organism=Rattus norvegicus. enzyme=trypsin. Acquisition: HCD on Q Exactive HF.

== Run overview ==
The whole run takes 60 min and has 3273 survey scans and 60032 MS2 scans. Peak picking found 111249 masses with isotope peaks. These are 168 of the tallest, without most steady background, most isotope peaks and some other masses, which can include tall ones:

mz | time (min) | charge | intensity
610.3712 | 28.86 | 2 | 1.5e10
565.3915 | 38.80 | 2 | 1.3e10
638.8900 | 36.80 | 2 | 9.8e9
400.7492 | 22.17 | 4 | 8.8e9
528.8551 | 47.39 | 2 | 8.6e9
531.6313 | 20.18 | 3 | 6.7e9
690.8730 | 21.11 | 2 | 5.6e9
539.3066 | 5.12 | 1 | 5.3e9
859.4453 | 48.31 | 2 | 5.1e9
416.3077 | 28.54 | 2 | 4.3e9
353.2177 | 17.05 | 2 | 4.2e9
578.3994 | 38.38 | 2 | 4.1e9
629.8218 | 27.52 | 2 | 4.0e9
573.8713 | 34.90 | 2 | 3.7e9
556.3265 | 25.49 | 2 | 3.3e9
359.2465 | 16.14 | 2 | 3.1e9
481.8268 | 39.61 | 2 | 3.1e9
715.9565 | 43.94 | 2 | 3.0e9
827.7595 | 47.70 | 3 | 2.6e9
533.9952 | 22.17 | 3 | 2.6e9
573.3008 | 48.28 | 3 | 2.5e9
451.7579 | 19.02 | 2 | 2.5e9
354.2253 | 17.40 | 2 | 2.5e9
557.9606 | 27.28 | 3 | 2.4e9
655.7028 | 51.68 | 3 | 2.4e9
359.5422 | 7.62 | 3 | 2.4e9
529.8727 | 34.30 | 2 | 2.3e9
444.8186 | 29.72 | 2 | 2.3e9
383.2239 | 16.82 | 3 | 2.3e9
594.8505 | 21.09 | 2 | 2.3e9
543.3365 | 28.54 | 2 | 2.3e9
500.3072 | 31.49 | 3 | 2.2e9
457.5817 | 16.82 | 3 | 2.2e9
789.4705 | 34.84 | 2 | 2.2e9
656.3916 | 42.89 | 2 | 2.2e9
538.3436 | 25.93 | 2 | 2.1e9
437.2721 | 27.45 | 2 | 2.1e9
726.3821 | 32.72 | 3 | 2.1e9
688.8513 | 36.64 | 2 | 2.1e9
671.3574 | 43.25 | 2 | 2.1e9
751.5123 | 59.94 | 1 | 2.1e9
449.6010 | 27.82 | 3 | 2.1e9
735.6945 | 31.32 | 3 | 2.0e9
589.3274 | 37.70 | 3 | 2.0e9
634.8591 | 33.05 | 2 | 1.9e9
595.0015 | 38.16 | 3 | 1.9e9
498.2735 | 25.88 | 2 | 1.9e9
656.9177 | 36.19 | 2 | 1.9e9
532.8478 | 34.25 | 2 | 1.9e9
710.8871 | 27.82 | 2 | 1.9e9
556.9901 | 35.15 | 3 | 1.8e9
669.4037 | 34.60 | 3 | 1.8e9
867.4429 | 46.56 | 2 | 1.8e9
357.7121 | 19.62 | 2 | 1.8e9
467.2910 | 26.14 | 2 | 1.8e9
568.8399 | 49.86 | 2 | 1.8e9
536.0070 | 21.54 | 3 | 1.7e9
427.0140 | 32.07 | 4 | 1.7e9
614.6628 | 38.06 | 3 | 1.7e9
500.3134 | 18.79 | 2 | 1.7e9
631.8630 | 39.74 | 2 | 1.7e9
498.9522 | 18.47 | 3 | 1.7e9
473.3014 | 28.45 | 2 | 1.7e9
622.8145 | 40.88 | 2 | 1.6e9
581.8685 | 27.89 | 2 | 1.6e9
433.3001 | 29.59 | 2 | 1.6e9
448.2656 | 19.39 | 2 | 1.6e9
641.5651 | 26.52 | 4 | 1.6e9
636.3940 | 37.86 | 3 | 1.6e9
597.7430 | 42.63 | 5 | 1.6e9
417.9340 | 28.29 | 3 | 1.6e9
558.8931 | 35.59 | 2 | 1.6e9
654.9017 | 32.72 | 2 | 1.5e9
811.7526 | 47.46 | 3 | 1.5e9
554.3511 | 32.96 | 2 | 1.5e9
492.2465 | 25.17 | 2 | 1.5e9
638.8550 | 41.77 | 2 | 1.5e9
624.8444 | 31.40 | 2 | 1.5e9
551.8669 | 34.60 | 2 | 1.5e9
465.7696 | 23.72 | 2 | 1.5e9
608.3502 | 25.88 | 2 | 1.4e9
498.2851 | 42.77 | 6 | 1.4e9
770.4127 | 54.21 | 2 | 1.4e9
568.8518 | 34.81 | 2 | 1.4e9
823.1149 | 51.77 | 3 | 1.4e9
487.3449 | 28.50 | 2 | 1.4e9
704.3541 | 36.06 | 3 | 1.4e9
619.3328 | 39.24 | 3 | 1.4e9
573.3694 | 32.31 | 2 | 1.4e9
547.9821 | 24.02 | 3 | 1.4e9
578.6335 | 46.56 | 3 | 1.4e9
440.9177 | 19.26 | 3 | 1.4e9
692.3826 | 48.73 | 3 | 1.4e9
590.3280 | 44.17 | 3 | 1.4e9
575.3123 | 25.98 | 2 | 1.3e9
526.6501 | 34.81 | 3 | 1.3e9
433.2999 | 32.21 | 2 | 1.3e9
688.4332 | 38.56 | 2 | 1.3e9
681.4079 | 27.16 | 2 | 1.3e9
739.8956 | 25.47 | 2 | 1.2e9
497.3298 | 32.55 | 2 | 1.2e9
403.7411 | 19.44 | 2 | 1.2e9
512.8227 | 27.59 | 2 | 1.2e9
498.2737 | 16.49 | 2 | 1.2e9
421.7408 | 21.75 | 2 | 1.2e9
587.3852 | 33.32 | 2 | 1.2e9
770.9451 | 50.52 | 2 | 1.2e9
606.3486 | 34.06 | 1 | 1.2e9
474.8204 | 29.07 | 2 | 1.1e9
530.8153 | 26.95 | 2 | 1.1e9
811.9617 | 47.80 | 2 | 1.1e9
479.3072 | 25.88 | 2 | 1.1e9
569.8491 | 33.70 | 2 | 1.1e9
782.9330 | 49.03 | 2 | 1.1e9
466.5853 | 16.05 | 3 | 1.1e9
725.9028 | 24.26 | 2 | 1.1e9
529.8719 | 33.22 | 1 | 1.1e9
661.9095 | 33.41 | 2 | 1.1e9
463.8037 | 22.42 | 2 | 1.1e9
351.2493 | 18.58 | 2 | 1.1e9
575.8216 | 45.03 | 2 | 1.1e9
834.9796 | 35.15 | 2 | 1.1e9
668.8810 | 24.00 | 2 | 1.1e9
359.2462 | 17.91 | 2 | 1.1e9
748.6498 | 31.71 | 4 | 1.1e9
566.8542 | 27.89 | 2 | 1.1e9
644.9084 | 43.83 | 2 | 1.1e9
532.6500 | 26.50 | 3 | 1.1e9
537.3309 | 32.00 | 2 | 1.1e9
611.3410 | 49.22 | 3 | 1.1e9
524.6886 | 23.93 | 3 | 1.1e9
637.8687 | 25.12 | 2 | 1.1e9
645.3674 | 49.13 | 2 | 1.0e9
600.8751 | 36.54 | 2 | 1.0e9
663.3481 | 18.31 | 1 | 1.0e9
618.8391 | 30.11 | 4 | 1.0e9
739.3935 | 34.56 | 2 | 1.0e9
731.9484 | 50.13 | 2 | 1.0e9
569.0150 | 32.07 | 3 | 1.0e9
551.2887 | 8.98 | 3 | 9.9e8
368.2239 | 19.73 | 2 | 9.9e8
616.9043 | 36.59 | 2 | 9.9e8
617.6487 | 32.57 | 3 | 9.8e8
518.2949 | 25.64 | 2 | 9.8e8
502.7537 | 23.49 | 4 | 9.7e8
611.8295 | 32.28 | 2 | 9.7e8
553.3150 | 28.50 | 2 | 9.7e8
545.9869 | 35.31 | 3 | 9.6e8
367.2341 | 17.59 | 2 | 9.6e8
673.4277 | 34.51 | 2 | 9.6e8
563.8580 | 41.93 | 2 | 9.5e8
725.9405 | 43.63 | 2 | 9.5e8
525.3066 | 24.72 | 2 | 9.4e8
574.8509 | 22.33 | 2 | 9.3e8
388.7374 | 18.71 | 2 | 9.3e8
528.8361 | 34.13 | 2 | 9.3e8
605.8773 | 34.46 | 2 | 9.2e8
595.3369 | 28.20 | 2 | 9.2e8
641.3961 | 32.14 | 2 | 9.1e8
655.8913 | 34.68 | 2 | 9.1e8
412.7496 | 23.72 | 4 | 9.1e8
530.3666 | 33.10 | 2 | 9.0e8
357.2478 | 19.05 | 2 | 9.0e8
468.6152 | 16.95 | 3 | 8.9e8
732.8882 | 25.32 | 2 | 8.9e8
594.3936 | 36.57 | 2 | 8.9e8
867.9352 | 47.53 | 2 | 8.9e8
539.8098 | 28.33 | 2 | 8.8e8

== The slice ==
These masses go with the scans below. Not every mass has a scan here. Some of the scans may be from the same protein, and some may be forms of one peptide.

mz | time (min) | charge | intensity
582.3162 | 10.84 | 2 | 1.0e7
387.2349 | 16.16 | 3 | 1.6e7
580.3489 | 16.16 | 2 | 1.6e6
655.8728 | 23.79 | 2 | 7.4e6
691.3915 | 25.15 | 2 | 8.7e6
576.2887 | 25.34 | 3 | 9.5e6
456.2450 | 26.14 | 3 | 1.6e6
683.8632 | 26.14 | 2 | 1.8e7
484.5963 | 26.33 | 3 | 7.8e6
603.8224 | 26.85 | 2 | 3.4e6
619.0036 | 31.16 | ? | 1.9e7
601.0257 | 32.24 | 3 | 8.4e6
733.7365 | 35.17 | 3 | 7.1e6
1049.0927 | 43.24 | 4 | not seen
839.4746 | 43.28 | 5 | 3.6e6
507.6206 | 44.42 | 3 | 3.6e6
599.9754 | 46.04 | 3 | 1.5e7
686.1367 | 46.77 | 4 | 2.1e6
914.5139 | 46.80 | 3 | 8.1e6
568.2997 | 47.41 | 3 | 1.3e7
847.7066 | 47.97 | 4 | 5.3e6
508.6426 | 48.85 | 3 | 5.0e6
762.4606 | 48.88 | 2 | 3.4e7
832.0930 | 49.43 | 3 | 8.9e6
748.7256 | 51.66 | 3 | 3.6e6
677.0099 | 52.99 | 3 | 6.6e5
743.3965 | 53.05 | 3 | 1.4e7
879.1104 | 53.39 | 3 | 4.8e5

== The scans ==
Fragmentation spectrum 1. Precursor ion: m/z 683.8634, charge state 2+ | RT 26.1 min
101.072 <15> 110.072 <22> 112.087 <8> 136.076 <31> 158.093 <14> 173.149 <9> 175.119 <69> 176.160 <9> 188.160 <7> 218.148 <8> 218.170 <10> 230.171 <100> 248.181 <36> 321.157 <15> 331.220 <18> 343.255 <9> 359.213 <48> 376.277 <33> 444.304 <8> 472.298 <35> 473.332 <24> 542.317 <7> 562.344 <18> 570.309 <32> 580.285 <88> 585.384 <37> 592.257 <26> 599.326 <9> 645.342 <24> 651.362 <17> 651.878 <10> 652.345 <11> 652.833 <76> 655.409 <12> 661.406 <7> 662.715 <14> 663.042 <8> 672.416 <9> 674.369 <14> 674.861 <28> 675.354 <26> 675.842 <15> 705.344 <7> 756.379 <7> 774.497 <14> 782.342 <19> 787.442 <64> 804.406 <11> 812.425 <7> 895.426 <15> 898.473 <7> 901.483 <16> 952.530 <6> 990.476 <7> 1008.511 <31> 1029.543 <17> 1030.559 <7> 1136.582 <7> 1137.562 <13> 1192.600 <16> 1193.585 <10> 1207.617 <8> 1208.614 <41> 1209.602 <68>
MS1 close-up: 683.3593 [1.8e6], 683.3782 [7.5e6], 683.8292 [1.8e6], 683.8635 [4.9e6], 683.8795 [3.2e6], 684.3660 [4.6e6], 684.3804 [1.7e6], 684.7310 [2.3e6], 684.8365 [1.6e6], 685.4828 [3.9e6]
Matches:
- (tmt)-ELISDNQYR | 99%
Protein: DNA replication licensing factor MCM3 (Mcm3, D3ZFP4)
Annotation:
230.171 tag ion
580.285 y4
175.119 y1
787.442 b5
359.213 b1
585.384 b3
472.298 b2
136.076 Imm-Y
1008.511 y8
674.861 precursor-H2O(2+)
675.354 precursor-NH3(2+)
782.342 y6
331.220 a1
1029.543 b7
1192.600 b8
901.483 b6
321.157 y2-NH3
895.426 y7
101.072 Imm-Q
158.093 y1-NH3
672.416 b4
112.087 Imm-R-NH3
444.304 a2
Looks chimeric with: (tmt)-SC(cam)DLVGEK(tmt), 2+, precursor 683.38. Ions: y1 376.277, y3 562.344, b3 592.257, y4 661.406, b4 705.344, y5 774.497, b7 990.476

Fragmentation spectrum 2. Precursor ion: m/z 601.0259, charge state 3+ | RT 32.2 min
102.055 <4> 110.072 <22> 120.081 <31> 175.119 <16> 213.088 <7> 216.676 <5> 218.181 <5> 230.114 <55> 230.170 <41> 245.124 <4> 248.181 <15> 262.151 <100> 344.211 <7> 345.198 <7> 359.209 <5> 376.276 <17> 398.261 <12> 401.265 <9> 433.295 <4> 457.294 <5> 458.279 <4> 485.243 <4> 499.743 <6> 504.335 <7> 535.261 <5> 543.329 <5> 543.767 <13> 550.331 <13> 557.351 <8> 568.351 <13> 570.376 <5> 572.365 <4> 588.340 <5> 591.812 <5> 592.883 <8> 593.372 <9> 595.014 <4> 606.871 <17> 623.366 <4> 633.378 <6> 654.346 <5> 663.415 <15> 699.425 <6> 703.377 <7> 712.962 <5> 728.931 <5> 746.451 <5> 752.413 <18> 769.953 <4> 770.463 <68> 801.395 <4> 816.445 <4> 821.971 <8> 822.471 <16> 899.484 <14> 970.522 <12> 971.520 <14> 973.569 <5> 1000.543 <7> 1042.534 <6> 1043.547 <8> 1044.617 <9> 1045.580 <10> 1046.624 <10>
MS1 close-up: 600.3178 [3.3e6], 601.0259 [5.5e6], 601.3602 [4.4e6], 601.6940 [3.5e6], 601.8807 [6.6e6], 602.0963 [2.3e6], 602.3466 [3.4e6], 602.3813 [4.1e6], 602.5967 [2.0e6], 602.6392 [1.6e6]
Matches:
- (tmt)-DVK(tmt)PSNILVN(deam)SR | 99%
Protein: Dual specificity mitogen-activated protein kinase kinase 1 (Map2k1, Q01986) (or a close relative)
Annotation:
262.151 y2
770.463 b10(2+)
230.114 y4-NH3(2+)
230.170 tag ion
606.871 b7(2+)
175.119 y1
663.415 b8(2+)
550.331 b6(2+)
401.265 b3(2+)
1000.543 y9
345.198 b1
728.931 y11(2+)
245.124 y2-NH3
595.014 precursor-H2O(3+)

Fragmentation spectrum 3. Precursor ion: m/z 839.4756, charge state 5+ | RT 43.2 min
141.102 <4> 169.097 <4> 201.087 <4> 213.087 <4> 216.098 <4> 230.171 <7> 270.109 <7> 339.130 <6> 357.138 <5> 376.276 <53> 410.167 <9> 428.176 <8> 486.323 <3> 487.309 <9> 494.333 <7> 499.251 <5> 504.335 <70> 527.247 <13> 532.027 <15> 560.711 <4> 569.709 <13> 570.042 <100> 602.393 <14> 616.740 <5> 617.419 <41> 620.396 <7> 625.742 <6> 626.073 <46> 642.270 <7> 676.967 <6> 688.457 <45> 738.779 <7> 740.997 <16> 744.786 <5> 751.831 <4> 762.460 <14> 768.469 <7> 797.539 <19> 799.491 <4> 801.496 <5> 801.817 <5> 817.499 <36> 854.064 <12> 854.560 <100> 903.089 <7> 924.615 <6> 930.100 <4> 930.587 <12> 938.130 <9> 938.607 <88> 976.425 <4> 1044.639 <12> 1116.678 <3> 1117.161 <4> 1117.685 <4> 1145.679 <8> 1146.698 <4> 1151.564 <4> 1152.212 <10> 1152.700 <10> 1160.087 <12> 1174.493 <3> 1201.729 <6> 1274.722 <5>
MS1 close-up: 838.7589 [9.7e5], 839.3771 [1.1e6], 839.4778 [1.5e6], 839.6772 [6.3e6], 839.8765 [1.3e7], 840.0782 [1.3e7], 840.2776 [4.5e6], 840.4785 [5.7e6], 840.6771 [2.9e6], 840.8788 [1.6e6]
Matches:
- (tmt)-K(tmt)K(tmt)PTPIQLNPAPDGSAVNGTSSAETNLEALQK(tmt) | 99%
Protein: Dual specificity mitogen-activated protein kinase kinase 1 (Map2k1, Q01986)
Annotation:
570.042 b9(3+)
854.560 b9(2+)
938.607 b11(2+)
504.335 y2
376.276 y1
626.073 b11(3+)
688.457 y4
617.419 y3
817.499 y5
797.539 b8(2+)
740.997 b7(2+)
532.027 b8(3+)
602.393 b10(3+)
527.247 int PDGSAV
930.587 y6
1044.639 y7
487.309 y2-NH3
1145.679 y8
428.176 int PDGSA
494.333 b7(3+)
270.109 int PDG
230.171 tag ion
768.469 b16(3+)
903.089 b10(2+)
1201.729 b17(2+)
676.967 b6(2+)
744.786 b15(3+)
801.496 b17(3+)
1274.722 y9
216.098 int TN
141.102 int PA-CO
930.100 b11-NH3(2+)
213.087 int PD
169.097 int PA
201.087 int AE
799.491 y5-H2O
1116.678 b15(2+)
486.323 y2-H2O

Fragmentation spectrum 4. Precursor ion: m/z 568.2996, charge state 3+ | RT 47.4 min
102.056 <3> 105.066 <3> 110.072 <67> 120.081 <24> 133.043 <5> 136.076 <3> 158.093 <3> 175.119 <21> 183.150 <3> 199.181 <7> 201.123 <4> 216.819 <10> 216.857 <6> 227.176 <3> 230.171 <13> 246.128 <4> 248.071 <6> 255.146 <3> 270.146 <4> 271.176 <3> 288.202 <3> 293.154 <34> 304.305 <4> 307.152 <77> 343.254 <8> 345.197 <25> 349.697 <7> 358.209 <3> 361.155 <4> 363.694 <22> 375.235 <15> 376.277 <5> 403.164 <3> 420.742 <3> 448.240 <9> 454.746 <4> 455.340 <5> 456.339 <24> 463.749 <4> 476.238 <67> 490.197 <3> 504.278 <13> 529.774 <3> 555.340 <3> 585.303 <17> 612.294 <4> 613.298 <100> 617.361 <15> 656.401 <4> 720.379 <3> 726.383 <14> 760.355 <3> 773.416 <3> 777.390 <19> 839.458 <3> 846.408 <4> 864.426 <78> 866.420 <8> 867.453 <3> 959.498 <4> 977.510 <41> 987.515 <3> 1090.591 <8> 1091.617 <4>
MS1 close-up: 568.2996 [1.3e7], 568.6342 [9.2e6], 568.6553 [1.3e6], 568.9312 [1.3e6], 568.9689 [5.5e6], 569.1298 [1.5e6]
Matches:
- (tmt)-DMHLLSC(cam)LESLR | 99%
Protein: Protein diaphanous homolog 1 (Diaph1, F1M775)
Annotation:
613.298 b3
864.426 y7
307.152 b3(2+)
110.072 Imm-H
476.238 b2
977.510 y8
345.197 b1
363.694 b4(2+)
175.119 y1
777.390 y6
585.303 a3
617.361 y5
375.235 y3
726.383 b4
504.278 y4
230.171 tag ion
448.240 a2
1090.591 y9
199.181 int LL-CO
248.071 int SC(cam)
133.043 Imm-C(cam)
846.408 y7-H2O
454.746 b6-H2O(2+)
463.749 b6(2+)
361.155 int LSC(cam)
201.123 int LS
959.498 y8-H2O
403.164 int C(cam)LE
102.056 Imm-E
288.202 y2
839.458 b5
227.176 int LL
358.209 y3-NH3
271.176 y2-NH3
158.093 y1-NH3
490.197 int SC(cam)LE

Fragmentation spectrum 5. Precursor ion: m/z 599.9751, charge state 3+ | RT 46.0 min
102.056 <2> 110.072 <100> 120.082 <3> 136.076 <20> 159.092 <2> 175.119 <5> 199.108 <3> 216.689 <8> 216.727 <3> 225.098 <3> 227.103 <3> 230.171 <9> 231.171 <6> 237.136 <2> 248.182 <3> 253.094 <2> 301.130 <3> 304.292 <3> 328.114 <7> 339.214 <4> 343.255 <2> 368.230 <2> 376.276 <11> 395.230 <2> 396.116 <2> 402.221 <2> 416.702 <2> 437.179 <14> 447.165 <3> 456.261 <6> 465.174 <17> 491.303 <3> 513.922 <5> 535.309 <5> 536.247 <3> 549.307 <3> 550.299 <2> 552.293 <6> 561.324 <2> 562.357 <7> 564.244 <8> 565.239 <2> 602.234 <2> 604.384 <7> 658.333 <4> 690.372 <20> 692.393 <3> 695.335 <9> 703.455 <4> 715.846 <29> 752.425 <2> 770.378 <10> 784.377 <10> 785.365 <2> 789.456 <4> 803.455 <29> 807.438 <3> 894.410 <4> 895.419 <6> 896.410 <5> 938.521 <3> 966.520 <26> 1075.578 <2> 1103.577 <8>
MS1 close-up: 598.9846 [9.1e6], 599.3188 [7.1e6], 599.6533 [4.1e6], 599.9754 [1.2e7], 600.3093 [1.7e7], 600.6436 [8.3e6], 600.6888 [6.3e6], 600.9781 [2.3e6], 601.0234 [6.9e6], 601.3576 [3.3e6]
Matches:
- (tmt)-LMSELYHPDDHVL | 99%
Protein: Translation initiation factor eIF2B subunit beta (Eif2b2, Q62818)
Annotation:
110.072 Imm-H
715.846 b10(2+)
803.455 b5
966.520 b6
136.076 Imm-Y
690.372 b4
465.174 int HPDD
784.377 b11(2+)
230.171 tag ion
695.335 y6
564.244 int PDDHV
1103.577 b7
328.114 int PDD
552.293 b7(2+)
231.171 y2
658.333 b9(2+)
938.521 a6
225.098 int DH-CO
301.130 int YH
1075.578 a7
561.324 b3
253.094 int DH
343.255 b1
102.056 Imm-E
237.136 int HV
368.230 y3
416.702 y7(2+)

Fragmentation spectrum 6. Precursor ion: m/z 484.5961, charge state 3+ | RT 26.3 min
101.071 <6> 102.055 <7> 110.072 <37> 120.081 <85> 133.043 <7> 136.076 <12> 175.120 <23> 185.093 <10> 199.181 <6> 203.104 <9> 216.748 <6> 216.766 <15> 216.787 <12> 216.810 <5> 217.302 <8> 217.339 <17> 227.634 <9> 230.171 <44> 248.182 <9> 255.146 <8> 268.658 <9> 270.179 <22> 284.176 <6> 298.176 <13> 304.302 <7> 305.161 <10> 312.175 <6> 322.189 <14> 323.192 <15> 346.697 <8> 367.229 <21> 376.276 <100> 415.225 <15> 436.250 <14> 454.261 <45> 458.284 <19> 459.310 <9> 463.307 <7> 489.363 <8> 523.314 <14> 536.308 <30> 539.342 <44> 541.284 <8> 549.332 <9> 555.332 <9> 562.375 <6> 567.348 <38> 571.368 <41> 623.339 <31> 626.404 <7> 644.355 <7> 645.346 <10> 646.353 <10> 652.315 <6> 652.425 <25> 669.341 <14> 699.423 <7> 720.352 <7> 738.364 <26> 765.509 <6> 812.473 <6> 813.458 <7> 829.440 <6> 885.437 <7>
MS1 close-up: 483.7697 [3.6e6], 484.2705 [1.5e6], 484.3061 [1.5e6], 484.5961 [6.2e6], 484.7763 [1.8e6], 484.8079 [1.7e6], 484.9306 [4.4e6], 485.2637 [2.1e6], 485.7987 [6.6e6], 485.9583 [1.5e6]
Matches:
- (tmt)-HSLFDSC(cam)K(tmt) | 99%
Protein: Solute carrier family 15 member 4 (Slc15a4, O09014)
Annotation:
376.276 y1
120.081 Imm-F
454.261 b2
230.171 tag ion
567.348 b3
110.072 Imm-H
623.339 y3
536.308 y2
738.364 y4
367.229 b1
415.225 b5(2+)
436.250 b2-H2O
268.658 y2(2+)
549.332 b3-H2O
227.634 b2(2+)
720.352 y4-H2O
885.437 y5
133.043 Imm-C(cam)
312.175 y3(2+)
284.176 b3(2+)
829.440 b5

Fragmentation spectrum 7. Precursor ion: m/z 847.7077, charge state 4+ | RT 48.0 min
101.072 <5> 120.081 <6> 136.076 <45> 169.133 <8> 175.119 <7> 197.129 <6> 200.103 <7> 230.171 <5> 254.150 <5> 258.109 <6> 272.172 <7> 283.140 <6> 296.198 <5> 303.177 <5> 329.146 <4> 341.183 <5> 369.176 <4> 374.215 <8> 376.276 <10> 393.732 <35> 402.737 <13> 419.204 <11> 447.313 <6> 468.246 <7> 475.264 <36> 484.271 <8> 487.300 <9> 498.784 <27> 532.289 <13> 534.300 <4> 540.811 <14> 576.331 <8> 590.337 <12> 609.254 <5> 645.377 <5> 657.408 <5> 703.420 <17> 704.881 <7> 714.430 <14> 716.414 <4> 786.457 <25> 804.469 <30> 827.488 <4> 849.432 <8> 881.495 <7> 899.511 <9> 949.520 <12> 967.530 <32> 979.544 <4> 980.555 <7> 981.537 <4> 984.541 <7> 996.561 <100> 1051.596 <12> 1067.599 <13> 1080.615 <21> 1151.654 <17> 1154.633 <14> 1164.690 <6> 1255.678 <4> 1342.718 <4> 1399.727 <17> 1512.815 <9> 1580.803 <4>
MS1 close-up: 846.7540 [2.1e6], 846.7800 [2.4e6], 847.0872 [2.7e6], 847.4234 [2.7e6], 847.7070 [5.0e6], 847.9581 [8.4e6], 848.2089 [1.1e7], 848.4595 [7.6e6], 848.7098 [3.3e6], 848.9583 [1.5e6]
Matches:
- (tmt)-TSATITYLAQEDGPVVIGSTSAPGQGGILAQR | 99%
Protein: Translocon-associated protein subunit beta (Ssr2, F7F8A8)
Annotation:
996.561 y10
136.076 Imm-Y
967.530 b7
804.469 b6
498.784 y10(2+)
786.457 b6-H2O
1080.615 b8
703.420 b5
1399.727 y15
1151.654 b9
1154.633 y12
714.430 y7
1067.599 y11
949.520 b7-H2O
590.337 b4
487.300 y4
899.511 y9
1512.815 y16
374.215 y3
169.133 int PV-CO
200.103 int AQ
175.119 y1
258.109 int QE
197.129 int PV
283.140 int PGQ
230.171 tag ion
101.072 Imm-Q
303.177 y2
296.198 int PVV
657.408 y6
254.150 int GPV
369.176 int DGPV
1580.803 b13
1342.718 y14
329.146 int AQE
1255.678 y13
534.300 y11(2+)

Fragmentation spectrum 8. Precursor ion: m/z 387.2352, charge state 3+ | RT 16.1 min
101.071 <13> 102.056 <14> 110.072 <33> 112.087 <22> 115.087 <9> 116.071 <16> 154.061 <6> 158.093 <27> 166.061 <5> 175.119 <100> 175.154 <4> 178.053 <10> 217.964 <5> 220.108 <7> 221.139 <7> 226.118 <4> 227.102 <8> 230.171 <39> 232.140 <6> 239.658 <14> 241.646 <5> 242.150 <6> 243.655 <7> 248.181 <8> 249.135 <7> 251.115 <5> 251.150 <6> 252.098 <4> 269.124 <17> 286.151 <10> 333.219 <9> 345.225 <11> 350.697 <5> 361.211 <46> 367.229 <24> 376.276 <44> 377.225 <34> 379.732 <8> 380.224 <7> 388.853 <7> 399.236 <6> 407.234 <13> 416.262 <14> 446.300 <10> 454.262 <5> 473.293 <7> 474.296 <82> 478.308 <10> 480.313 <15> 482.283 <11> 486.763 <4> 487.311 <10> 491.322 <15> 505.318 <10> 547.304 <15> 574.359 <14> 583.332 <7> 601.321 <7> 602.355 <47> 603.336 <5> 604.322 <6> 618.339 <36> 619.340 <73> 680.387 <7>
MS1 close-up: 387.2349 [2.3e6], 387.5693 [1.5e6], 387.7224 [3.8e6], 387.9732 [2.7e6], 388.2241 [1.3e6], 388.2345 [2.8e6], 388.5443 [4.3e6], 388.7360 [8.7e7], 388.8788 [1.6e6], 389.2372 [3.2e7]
Matches:
- (tmt)-HLPTHIGR | 99%
Protein: Ribosomal L1 domain-containing protein 1 (Rsl1d1, A0A0G2JY68)
Annotation:
175.119 y1
230.171 tag ion
110.072 Imm-H
158.093 y1-NH3
367.229 b1
112.087 Imm-R-NH3
480.313 b2
345.225 y3
482.283 y4
583.332 y5
680.387 y6
399.236 b5-H2O(2+)
232.140 y2
241.646 y4(2+)

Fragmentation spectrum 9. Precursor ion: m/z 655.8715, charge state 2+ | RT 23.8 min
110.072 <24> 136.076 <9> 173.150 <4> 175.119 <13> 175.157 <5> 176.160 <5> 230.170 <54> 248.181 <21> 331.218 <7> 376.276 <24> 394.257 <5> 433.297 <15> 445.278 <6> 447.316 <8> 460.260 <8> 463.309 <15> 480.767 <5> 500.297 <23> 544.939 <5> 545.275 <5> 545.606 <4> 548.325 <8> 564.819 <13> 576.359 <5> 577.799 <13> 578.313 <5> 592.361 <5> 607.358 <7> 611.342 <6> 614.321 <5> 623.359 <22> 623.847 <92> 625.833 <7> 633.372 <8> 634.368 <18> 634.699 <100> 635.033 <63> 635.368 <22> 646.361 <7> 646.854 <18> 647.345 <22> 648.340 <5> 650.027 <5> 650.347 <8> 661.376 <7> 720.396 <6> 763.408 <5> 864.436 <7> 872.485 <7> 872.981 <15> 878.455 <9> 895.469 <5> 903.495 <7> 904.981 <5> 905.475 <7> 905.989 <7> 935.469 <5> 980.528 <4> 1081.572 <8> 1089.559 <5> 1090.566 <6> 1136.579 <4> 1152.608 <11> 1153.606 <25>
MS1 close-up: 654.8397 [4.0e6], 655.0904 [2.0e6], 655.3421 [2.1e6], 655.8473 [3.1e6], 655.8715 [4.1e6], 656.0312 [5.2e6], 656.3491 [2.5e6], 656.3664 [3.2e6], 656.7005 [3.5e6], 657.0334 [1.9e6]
Matches:
- (tmt)-TEFQEAK(tmt) | 90%
Protein: alpha-1,2-Mannosidase (Man1a1, A0A0G2JW29)
Annotation:
230.170 tag ion
376.276 y1
447.316 y2
460.260 b2
864.436 b5
331.218 b1
576.359 y3
935.469 b6
980.528 y6

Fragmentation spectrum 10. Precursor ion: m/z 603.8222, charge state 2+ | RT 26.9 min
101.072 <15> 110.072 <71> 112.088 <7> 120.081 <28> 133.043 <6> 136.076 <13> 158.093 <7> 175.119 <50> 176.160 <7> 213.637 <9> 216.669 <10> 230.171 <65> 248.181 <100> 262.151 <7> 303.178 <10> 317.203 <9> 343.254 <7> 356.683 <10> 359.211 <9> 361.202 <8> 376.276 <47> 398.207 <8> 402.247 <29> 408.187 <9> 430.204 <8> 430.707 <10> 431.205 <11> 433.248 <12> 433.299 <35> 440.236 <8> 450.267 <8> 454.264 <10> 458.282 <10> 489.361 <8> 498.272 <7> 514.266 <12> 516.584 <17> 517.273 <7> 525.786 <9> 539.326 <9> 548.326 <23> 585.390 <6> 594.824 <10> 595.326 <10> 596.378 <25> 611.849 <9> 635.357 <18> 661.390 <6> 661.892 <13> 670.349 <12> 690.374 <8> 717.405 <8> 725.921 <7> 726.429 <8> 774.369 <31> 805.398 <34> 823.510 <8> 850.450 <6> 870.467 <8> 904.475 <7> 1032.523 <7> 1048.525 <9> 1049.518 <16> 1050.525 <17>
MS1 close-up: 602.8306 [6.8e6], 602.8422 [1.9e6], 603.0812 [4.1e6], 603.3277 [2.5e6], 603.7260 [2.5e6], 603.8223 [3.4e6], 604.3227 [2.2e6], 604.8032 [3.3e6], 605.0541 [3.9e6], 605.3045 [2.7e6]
Matches:
- (tmt)-SMIEDQVR | 50%
Annotation:
230.171 tag ion
175.119 y1
805.398 b5
402.247 y3
101.072 Imm-Q
317.203 b1
690.374 b4
158.093 y1-NH3
1032.523 b7
112.088 Imm-R-NH3
517.273 y4

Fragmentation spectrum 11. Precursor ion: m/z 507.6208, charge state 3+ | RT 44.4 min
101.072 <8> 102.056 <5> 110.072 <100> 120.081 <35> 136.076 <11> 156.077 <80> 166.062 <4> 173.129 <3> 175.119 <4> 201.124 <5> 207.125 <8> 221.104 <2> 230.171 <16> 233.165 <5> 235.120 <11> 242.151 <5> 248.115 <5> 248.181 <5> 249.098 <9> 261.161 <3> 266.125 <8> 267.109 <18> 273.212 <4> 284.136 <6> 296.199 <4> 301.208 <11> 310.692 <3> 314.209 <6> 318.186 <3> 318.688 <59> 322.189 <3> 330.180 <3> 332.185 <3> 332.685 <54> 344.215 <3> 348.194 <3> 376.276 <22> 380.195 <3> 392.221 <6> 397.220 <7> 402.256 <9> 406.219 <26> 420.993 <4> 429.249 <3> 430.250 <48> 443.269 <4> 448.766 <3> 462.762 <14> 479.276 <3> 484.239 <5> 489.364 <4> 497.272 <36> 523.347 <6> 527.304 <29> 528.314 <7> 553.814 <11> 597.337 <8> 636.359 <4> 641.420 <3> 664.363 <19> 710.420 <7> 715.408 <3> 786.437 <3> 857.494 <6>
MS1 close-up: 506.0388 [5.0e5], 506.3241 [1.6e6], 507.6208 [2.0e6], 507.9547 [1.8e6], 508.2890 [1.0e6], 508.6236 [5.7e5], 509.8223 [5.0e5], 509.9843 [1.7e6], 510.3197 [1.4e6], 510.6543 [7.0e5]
Matches:
- (tmt)-AEPHFLSILQH | 99%
Protein: Protein diaphanous homolog 1 (Diaph1, F1M775)
Annotation:
110.072 Imm-H
156.077 y1
332.685 b4(2+)
430.250 b2
497.272 b7-H2O(2+)
120.081 Imm-F
527.304 b3
406.219 b5(2+)
664.363 b4
267.109 y2-NH3
230.171 tag ion
462.762 b6(2+)
235.120 int PH
301.208 b1
553.814 b8-H2O(2+)
402.256 a2
597.337 y5
101.072 Imm-Q
266.125 y2-H2O
207.125 int PH-CO
397.220 y3
710.420 y6
857.494 y7
314.209 int LSI
284.136 y2
201.124 int LS
102.056 Imm-E
233.165 int FL-CO
242.151 int LQ
296.199 int LSI-H2O
273.212 a1
330.180 int FLS-H2O
348.194 int FLS
261.161 int FL
173.129 int LS-CO
380.195 y3-NH3
429.249 y7(2+)

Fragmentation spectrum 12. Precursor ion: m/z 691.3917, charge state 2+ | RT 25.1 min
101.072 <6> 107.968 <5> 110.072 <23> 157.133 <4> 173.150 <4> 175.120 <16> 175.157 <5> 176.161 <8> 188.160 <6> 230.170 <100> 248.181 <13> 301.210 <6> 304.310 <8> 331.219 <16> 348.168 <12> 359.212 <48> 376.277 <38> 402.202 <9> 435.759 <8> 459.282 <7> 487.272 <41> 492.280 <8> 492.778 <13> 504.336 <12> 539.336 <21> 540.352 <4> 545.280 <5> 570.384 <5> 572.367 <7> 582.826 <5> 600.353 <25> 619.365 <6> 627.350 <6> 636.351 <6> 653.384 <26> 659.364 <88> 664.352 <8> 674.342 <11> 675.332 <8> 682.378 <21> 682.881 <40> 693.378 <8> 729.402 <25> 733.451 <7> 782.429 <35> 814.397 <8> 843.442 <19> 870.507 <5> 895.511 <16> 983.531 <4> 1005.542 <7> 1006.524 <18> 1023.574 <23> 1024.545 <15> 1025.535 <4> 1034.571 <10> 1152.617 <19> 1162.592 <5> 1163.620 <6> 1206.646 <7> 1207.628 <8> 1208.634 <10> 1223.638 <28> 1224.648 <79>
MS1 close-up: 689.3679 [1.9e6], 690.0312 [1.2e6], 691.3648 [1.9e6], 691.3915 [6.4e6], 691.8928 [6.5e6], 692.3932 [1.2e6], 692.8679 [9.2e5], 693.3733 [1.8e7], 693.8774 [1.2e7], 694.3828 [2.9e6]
Matches:
- (tmt)-EQIENYK(tmt) | 99%
Protein: Alpha-(1,6)-fucosyltransferase (Fut8, Q6EV76)
Annotation:
230.170 tag ion
359.212 b1
487.272 b2
682.881 precursor-NH3(2+)
376.277 y1
782.429 y4
653.384 y3
600.353 b3
729.402 b4
1023.574 y6
682.378 precursor-H2O(2+)
539.336 y2
843.442 b5
1006.524 b6
895.511 y5
331.219 a1
1005.542 y6-H2O
572.367 a3
459.282 a2
636.351 y3-NH3
101.072 Imm-Q

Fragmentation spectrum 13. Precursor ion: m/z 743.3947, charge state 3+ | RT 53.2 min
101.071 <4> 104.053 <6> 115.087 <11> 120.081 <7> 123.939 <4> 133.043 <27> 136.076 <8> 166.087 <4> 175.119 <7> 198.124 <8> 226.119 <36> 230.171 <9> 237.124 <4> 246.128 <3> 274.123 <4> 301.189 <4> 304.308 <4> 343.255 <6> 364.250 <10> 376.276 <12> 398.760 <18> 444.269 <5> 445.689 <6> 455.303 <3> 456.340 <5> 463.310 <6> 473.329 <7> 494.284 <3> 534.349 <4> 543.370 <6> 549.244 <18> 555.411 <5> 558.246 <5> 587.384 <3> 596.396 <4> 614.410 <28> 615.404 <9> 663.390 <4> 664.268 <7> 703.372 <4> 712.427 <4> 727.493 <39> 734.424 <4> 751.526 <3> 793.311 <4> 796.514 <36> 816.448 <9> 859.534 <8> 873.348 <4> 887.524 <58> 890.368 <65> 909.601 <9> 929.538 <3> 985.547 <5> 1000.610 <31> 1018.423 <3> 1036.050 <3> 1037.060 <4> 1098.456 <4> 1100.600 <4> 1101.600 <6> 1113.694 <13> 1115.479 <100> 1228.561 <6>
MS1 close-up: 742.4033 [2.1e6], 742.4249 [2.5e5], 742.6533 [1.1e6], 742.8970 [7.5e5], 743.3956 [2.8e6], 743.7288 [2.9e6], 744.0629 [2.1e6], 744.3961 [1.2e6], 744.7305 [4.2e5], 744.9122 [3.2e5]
Matches:
- (tmt)-LLSALC(cam)ILPQPEDMNER | 99%
Protein: Protein diaphanous homolog 1 (Diaph1, F1M775)
Annotation:
1115.479 y9
890.368 y7
887.524 b6
727.493 b5
226.119 int PQ
1000.610 b7
614.410 b4
133.043 Imm-C(cam)
549.244 y4
1113.694 b8
230.171 tag ion
198.124 int PQ-CO
859.534 a6
175.119 y1
664.268 y5
543.370 b3
445.689 y7(2+)
343.255 b1
1228.561 y10
104.053 Imm-M
558.246 y9(2+)
456.340 b2
793.311 y6
274.123 int LC(cam)
596.396 b4-H2O
1098.456 y9-NH3
873.348 y7-NH3
101.071 Imm-Q
246.128 int LC(cam)-CO
1018.423 y8

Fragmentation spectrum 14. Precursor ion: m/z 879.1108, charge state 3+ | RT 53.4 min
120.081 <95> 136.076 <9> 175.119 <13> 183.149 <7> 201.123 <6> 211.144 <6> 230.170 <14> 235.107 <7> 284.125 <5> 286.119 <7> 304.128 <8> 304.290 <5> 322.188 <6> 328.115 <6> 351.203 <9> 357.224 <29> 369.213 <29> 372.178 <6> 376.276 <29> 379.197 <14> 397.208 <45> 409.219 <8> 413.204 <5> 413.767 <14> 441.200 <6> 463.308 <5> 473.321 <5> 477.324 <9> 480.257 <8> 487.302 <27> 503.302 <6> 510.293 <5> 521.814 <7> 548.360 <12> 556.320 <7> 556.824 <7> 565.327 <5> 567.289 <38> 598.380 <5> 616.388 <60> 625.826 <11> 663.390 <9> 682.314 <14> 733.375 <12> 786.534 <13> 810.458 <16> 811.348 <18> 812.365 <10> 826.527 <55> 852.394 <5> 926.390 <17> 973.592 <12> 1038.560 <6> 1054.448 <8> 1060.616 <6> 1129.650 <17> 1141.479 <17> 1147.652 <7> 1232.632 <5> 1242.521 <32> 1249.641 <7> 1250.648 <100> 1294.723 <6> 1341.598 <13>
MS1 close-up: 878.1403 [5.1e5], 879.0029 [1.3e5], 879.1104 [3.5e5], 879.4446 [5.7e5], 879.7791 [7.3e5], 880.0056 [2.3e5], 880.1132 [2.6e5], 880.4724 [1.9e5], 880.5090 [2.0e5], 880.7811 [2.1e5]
Matches:
- (tmt)-SVSLPIFSSFVTSQDEN(deam)SASFR | 99%
Protein: Ribosomal L1 domain-containing protein 1 (Rsl1d1, A0A0G2JY68)
Annotation:
120.081 Imm-F
616.388 b4
826.527 b6
567.289 y5
1242.521 y11
811.348 y7
926.390 y8
1129.650 b9-H2O
1141.479 y10
682.314 y6
230.170 tag ion
175.119 y1
1341.598 y12
973.592 b7
480.257 y4
409.219 y3
1054.448 y9
235.107 int FS
183.149 int LP-CO
1147.652 b9
1060.616 b8
211.144 int LP
322.188 y2
503.302 b3
1294.723 b10
201.123 int SL
598.380 b4-H2O

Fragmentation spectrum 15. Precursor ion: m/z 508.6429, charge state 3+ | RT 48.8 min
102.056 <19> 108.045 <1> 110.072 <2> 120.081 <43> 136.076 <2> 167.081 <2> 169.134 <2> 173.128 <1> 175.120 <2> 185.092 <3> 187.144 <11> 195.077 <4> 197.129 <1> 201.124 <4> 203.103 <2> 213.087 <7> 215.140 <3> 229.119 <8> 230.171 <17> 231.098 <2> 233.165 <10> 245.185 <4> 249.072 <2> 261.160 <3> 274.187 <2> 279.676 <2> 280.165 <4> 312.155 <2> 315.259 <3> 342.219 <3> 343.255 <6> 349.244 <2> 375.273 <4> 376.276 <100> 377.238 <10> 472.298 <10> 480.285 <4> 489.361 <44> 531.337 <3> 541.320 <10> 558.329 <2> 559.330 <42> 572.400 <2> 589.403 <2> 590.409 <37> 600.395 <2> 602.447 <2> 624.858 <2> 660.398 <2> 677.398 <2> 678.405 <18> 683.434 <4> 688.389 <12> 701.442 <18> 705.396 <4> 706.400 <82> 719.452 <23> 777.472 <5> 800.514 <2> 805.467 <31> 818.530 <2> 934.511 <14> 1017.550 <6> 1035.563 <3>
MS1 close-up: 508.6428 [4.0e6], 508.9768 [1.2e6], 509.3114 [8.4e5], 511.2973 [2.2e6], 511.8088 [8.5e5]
Matches:
- (tmt)-IESFVETLK(tmt) | 99%
Protein: Translation initiation factor eIF2B subunit beta (Eif2b2, Q62818)
Annotation:
376.276 y1
706.400 b4
489.361 y2
120.081 Imm-F
559.330 b3
590.409 y3
805.467 b5
719.452 y4
102.056 Imm-E
678.405 a4
701.442 y4-H2O
230.171 tag ion
934.511 b6
688.389 b4-H2O
187.144 int TL-CO
541.320 b3-H2O
472.298 b2
229.119 int VE
213.087 int ET-H2O
1017.550 b7-H2O
343.255 b1
777.472 a5
201.124 int VE-CO
245.185 y2(2+)
215.140 int TL
1035.563 b7
315.259 a1
531.337 a3
800.514 y5-H2O
572.400 y3-H2O
231.098 int ET
203.103 int ET-CO
197.129 int TL-H2O

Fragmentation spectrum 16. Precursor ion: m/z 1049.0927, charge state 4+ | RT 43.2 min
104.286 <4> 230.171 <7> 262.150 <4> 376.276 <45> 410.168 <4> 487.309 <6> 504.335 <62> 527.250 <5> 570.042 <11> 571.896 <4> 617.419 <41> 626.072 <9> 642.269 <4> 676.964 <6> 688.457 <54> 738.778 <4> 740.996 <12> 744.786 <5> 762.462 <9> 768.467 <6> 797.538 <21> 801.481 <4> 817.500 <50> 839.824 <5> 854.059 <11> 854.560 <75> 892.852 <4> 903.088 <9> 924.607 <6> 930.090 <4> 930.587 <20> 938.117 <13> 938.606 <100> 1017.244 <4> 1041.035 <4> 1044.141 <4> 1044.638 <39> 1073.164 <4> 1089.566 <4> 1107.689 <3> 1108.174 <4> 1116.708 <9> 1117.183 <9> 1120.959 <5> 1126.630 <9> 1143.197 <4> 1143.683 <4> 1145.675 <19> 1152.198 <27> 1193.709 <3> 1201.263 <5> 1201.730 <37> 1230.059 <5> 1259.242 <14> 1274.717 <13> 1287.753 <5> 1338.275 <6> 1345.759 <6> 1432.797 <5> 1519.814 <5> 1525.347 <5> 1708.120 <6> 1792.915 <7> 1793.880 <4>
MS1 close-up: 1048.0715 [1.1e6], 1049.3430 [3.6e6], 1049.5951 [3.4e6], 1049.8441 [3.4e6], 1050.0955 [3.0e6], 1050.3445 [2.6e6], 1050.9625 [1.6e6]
Same neutral mass as scan 3, in a different charge state and at about the same time. Shared peaks include that scan's y2, y3, y4, y5, y6, y7, y8 and y9.
Matches:
- (tmt)-K(tmt)K(tmt)PTPIQLNPAPDGSAVNGTSSAETNLEALQK(tmt) | 99%
Protein: Dual specificity mitogen-activated protein kinase kinase 1 (Map2k1, Q01986)
Annotation:
938.606 b11(2+)
854.560 b9(2+)
504.335 y2
688.457 y4
817.500 y5
376.276 y1
617.419 y3
1044.638 y7
1201.730 b17(2+)
1152.198 b16(2+)
797.538 b8(2+)
930.587 y6
1145.675 y8
1274.717 y9
740.996 b7(2+)
570.042 b9(3+)
903.088 b10(2+)
626.072 b11(3+)
230.171 tag ion
1708.120 b9
676.964 b6(2+)
1345.759 y10
768.467 b16(3+)
487.309 y2-NH3
1432.797 y11
1519.814 y12
744.786 b15(3+)
527.250 int PDGSAV
1143.197 b16-H2O(2+)
801.481 b17(3+)
1073.164 b14(2+)
1143.683 b16-NH3(2+)
930.090 b11-NH3(2+)
1108.174 b15-NH3(2+)
571.896 b4(2+)

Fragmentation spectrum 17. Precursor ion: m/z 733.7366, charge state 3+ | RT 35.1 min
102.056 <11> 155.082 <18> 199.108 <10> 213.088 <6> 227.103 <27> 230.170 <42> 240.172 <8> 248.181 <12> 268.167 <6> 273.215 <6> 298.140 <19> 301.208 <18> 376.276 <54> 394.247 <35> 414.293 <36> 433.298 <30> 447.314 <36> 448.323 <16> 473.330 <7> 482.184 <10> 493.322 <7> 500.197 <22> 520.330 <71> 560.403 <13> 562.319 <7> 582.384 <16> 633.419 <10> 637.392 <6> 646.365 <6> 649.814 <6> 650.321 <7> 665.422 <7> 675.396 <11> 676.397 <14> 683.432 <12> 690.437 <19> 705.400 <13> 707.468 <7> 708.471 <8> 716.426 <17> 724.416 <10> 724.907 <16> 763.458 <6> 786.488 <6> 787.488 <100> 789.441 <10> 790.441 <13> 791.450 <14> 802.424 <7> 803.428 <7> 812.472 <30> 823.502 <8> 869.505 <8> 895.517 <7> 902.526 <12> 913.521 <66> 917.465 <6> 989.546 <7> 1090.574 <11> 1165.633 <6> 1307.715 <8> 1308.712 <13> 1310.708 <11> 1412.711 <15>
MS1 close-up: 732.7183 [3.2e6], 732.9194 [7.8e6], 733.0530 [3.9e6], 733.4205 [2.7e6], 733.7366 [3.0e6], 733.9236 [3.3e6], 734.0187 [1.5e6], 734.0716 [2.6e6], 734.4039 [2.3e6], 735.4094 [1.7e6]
Matches:
- (tmt)-ALPATETPEASDPGISGK(tmt) | 99%
Protein: Ribosomal L1 domain-containing protein 1 (Rsl1d1, A0A0G2JY68)
Annotation:
787.488 y6
520.330 y3
913.521 b7
376.276 y1
230.170 tag ion
414.293 b2
394.247 y6(2+)
812.472 b6
433.298 y2
227.103 int PE
500.197 int PEASD
298.140 int PEA
690.437 y5
155.082 int PG
301.208 b1
582.384 b4
1412.711 b12
683.432 b5
102.056 Imm-E
199.108 int TP
633.419 y4
665.422 b5-H2O
895.517 b7-H2O
989.546 y8
213.088 int DP
268.167 int PGI
273.215 a1

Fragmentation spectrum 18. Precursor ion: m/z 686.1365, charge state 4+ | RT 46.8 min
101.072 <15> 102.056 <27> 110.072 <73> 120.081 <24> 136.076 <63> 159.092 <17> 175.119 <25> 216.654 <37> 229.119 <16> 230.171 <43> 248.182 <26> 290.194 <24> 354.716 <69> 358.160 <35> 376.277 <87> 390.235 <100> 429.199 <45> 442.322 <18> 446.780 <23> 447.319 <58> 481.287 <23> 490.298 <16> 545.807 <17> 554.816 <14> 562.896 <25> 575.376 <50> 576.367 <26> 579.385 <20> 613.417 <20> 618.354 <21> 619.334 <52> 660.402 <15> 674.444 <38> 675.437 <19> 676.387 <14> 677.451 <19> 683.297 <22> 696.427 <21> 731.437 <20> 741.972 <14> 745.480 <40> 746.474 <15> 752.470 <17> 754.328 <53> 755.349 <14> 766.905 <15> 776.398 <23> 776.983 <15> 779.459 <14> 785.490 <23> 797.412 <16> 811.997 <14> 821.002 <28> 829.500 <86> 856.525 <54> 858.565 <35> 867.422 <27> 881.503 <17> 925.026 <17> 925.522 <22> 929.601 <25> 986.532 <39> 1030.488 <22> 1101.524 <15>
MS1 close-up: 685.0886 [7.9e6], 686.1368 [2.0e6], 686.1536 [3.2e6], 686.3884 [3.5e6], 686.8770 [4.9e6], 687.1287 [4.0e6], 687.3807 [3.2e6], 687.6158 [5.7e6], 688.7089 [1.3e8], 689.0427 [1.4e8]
Matches:
- (tmt)-IIK(tmt)PTLTQESAAYIAEEYSR | 99%
Protein: DNA replication licensing factor MCM3 (Mcm3, D3ZFP4)
Annotation:
136.076 Imm-Y
447.319 b4-NH3(2+)
856.525 b12(2+)
230.171 tag ion
821.002 b11(2+)
102.056 Imm-E
867.422 y7
562.896 b6(2+)
175.119 y1
785.490 b10(2+)
1030.488 y8
683.297 y5
613.417 b7(2+)
677.451 b8(2+)
101.072 Imm-Q
776.983 b10-NH3(2+)
1101.524 y9
811.997 b11-H2O(2+)
741.972 b9(2+)

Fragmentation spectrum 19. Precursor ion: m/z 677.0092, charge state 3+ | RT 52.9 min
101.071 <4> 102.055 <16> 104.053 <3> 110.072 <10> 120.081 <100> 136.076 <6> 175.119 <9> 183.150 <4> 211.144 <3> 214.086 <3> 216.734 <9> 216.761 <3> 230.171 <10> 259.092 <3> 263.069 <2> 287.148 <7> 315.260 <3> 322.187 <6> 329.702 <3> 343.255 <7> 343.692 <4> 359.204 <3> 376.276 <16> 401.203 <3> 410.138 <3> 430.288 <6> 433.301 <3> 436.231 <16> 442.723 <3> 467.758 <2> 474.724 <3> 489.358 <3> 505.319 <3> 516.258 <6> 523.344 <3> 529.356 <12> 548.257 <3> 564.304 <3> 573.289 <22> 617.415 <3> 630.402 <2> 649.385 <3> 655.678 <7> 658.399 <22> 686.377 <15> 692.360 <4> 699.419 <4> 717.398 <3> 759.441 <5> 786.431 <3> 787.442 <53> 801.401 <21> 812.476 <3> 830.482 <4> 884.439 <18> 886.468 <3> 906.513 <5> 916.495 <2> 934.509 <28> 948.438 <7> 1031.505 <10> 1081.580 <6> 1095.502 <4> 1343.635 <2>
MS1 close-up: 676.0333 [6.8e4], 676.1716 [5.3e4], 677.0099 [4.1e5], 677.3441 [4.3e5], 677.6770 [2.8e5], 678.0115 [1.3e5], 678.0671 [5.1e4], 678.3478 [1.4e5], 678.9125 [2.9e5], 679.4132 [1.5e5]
Matches:
- (tmt)-LSVEEFFM(ox)DLHNFR | 99%
Protein: Protein diaphanous homolog 1 (Diaph1, F1M775)
Annotation:
120.081 Imm-F
787.442 b5
934.509 b6
573.289 y4
658.399 b4
801.401 y6
884.439 y7-CH4SO
436.231 y3
102.055 Imm-E
686.377 y5
529.356 b3
230.171 tag ion
110.072 Imm-H
1031.505 y8-CH4SO
175.119 y1
948.438 y7
287.148 y4(2+)
655.678 precursor-CH4SO(3+)
343.255 b1
322.187 y2
1081.580 b7
430.288 b2
516.258 y8-CH4SO(2+)
906.513 a6
759.441 a5
1095.502 y8
343.692 y5(2+)
410.138 int FM(ox)D
442.723 y7-CH4SO(2+)
548.257 y8(2+)
104.053 Imm-M
259.092 int EE
474.724 y7(2+)
401.203 y6(2+)
315.260 a1
630.402 a4
1343.635 b9
263.069 int M(ox)D
916.495 b6-H2O

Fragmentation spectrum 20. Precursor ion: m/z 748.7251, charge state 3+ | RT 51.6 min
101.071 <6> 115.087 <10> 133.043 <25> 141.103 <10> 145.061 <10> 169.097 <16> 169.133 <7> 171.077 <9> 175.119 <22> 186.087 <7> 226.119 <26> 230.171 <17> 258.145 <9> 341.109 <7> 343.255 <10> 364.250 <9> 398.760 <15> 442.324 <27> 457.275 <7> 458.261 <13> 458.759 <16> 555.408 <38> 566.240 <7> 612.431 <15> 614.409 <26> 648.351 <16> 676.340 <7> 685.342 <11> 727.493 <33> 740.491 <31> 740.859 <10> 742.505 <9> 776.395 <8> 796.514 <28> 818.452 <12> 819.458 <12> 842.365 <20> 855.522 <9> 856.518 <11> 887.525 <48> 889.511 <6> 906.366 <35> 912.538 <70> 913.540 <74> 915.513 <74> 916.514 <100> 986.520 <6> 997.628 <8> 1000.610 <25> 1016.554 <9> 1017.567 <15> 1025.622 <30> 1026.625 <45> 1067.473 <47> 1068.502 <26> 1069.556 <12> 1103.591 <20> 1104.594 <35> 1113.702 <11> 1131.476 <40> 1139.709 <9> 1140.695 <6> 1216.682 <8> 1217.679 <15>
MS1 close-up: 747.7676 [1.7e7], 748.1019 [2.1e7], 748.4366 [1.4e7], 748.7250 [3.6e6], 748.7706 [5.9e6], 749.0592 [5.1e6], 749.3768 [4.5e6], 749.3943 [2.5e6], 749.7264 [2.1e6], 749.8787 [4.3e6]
Compared with scan 13, the neutral mass is about 15.99 Da heavier. Recurring here: scan 13's b1, b4, b5, b6, b7, b8 and y1. Shifted by that mass, divided by the ion's charge: scan 13's y7 to 906.366, y9 to 1131.476, y9(2+) to 566.240.
Matches:
- (tmt)-LLSALC(cam)ILPQPEDM(ox)NER | 99%
Protein: Protein diaphanous homolog 1 (Diaph1, F1M775)
Annotation:
887.525 b6
1067.473 y9-CH4SO
1131.476 y9
906.366 y7
727.493 b5
614.409 b4
133.043 Imm-C(cam)
1000.610 b7
175.119 y1
842.365 y7-CH4SO
230.171 tag ion
1113.702 b8
343.255 b1
566.240 y9(2+)
101.071 Imm-Q

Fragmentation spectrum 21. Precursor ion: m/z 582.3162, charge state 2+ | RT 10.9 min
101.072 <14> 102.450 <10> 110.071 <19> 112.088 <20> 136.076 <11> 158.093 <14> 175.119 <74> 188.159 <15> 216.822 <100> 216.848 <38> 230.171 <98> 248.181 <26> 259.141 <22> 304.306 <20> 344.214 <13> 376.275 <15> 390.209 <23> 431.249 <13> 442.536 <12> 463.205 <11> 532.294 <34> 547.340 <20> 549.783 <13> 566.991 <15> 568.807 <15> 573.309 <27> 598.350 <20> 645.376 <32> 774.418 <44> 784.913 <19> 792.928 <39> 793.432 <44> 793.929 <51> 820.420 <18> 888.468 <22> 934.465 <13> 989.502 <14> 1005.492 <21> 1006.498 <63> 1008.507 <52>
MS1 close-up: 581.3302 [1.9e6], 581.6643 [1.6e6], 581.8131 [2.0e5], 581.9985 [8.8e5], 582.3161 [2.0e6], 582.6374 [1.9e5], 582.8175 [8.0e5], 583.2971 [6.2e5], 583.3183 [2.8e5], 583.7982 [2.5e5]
Matches:
- (tmt)-NSTIENTR | 99%
Protein: Mothers against decapentaplegic homolog 5 (Smad5, Q9R1V3) (or a close relative)
Annotation:
230.171 tag ion
175.119 y1
774.418 b5
532.294 b3
645.376 b4
573.309 precursor-H2O(2+)
390.209 y3
259.141 y2-NH3
888.468 b6
112.088 Imm-R-NH3
820.420 y7
158.093 y1-NH3
989.502 b7
431.249 b2
344.214 b1

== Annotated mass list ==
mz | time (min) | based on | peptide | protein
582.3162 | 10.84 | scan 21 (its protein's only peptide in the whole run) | (tmt)-NSTIENTR | Smad5 (or a close relative) (rests on one peptide)
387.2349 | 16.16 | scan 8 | (tmt)-HLPTHIGR | Rsl1d1
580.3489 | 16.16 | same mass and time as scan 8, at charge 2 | (tmt)-HLPTHIGR | Rsl1d1
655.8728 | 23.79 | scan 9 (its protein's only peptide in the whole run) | (tmt)-TEFQEAK(tmt) | Man1a1 (rests on one peptide)
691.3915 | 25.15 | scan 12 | (tmt)-EQIENYK(tmt) | Fut8
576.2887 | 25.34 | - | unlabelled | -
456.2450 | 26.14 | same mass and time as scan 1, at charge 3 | (tmt)-ELISDNQYR | Mcm3
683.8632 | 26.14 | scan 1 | (tmt)-ELISDNQYR | Mcm3
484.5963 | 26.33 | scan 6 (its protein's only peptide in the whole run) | (tmt)-HSLFDSC(cam)K(tmt) | Slc15a4 (rests on one peptide)
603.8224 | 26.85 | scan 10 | (tmt)-SMIEDQVR (only a guess) | -
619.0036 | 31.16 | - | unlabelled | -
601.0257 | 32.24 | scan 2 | (tmt)-DVK(tmt)PSNILVN(deam)SR | Map2k1 (or a close relative)
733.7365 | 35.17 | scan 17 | (tmt)-ALPATETPEASDPGISGK(tmt) | Rsl1d1
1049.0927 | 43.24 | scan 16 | (tmt)-K(tmt)K(tmt)PTPIQLNPAPDGSAVNGTSSAETNLEALQK(tmt) | Map2k1
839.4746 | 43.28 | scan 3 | (tmt)-K(tmt)K(tmt)PTPIQLNPAPDGSAVNGTSSAETNLEALQK(tmt) | Map2k1
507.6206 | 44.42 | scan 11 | (tmt)-AEPHFLSILQH | Diaph1
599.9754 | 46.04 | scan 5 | (tmt)-LMSELYHPDDHVL | Eif2b2
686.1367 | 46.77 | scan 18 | (tmt)-IIK(tmt)PTLTQESAAYIAEEYSR | Mcm3
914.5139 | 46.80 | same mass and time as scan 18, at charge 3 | (tmt)-IIK(tmt)PTLTQESAAYIAEEYSR | Mcm3
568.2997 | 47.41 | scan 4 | (tmt)-DMHLLSC(cam)LESLR | Diaph1
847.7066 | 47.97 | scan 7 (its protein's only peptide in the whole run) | (tmt)-TSATITYLAQEDGPVVIGSTSAPGQGGILAQR | Ssr2 (rests on one peptide)
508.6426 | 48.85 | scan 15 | (tmt)-IESFVETLK(tmt) | Eif2b2
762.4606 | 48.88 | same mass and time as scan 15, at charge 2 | (tmt)-IESFVETLK(tmt) | Eif2b2
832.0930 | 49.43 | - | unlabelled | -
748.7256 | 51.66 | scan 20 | (tmt)-LLSALC(cam)ILPQPEDM(ox)NER | Diaph1
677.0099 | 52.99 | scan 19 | (tmt)-LSVEEFFM(ox)DLHNFR | Diaph1
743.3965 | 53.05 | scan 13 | (tmt)-LLSALC(cam)ILPQPEDMNER | Diaph1
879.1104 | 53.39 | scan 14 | (tmt)-SVSLPIFSSFVTSQDEN(deam)SASFR | Rsl1d1

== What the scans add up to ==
- Scans 1 and 18: 2 peptides of DNA replication licensing factor MCM3 (Mcm3, D3ZFP4). These scans cover residues 38-46 and 577-596 of its 813 residues.
- Scans 2, 3 and 16: 2 peptides of Dual specificity mitogen-activated protein kinase kinase 1 (Map2k1, Q01986). These scans cover residues 4-35 and 190-201 of its 393 residues. 1 of the peptides could also come from a close relative.
- Scans 4, 11, 13, 19 and 20: 4 peptides of Protein diaphanous homolog 1 (Diaph1, F1M775). These scans cover residues 158-169, 262-278, 406-416 and 1122-1135 of its 1265 residues.
- Scans 5 and 15: 2 peptides of Translation initiation factor eIF2B subunit beta (Eif2b2, Q62818). These scans cover residues 15-23 and 339-351 of its 351 residues.
- Scans 8, 14 and 17: 3 peptides of Ribosomal L1 domain-containing protein 1 (Rsl1d1, A0A0G2JY68). These scans cover residues 167-174, 261-282 and 399-416 of its 458 residues.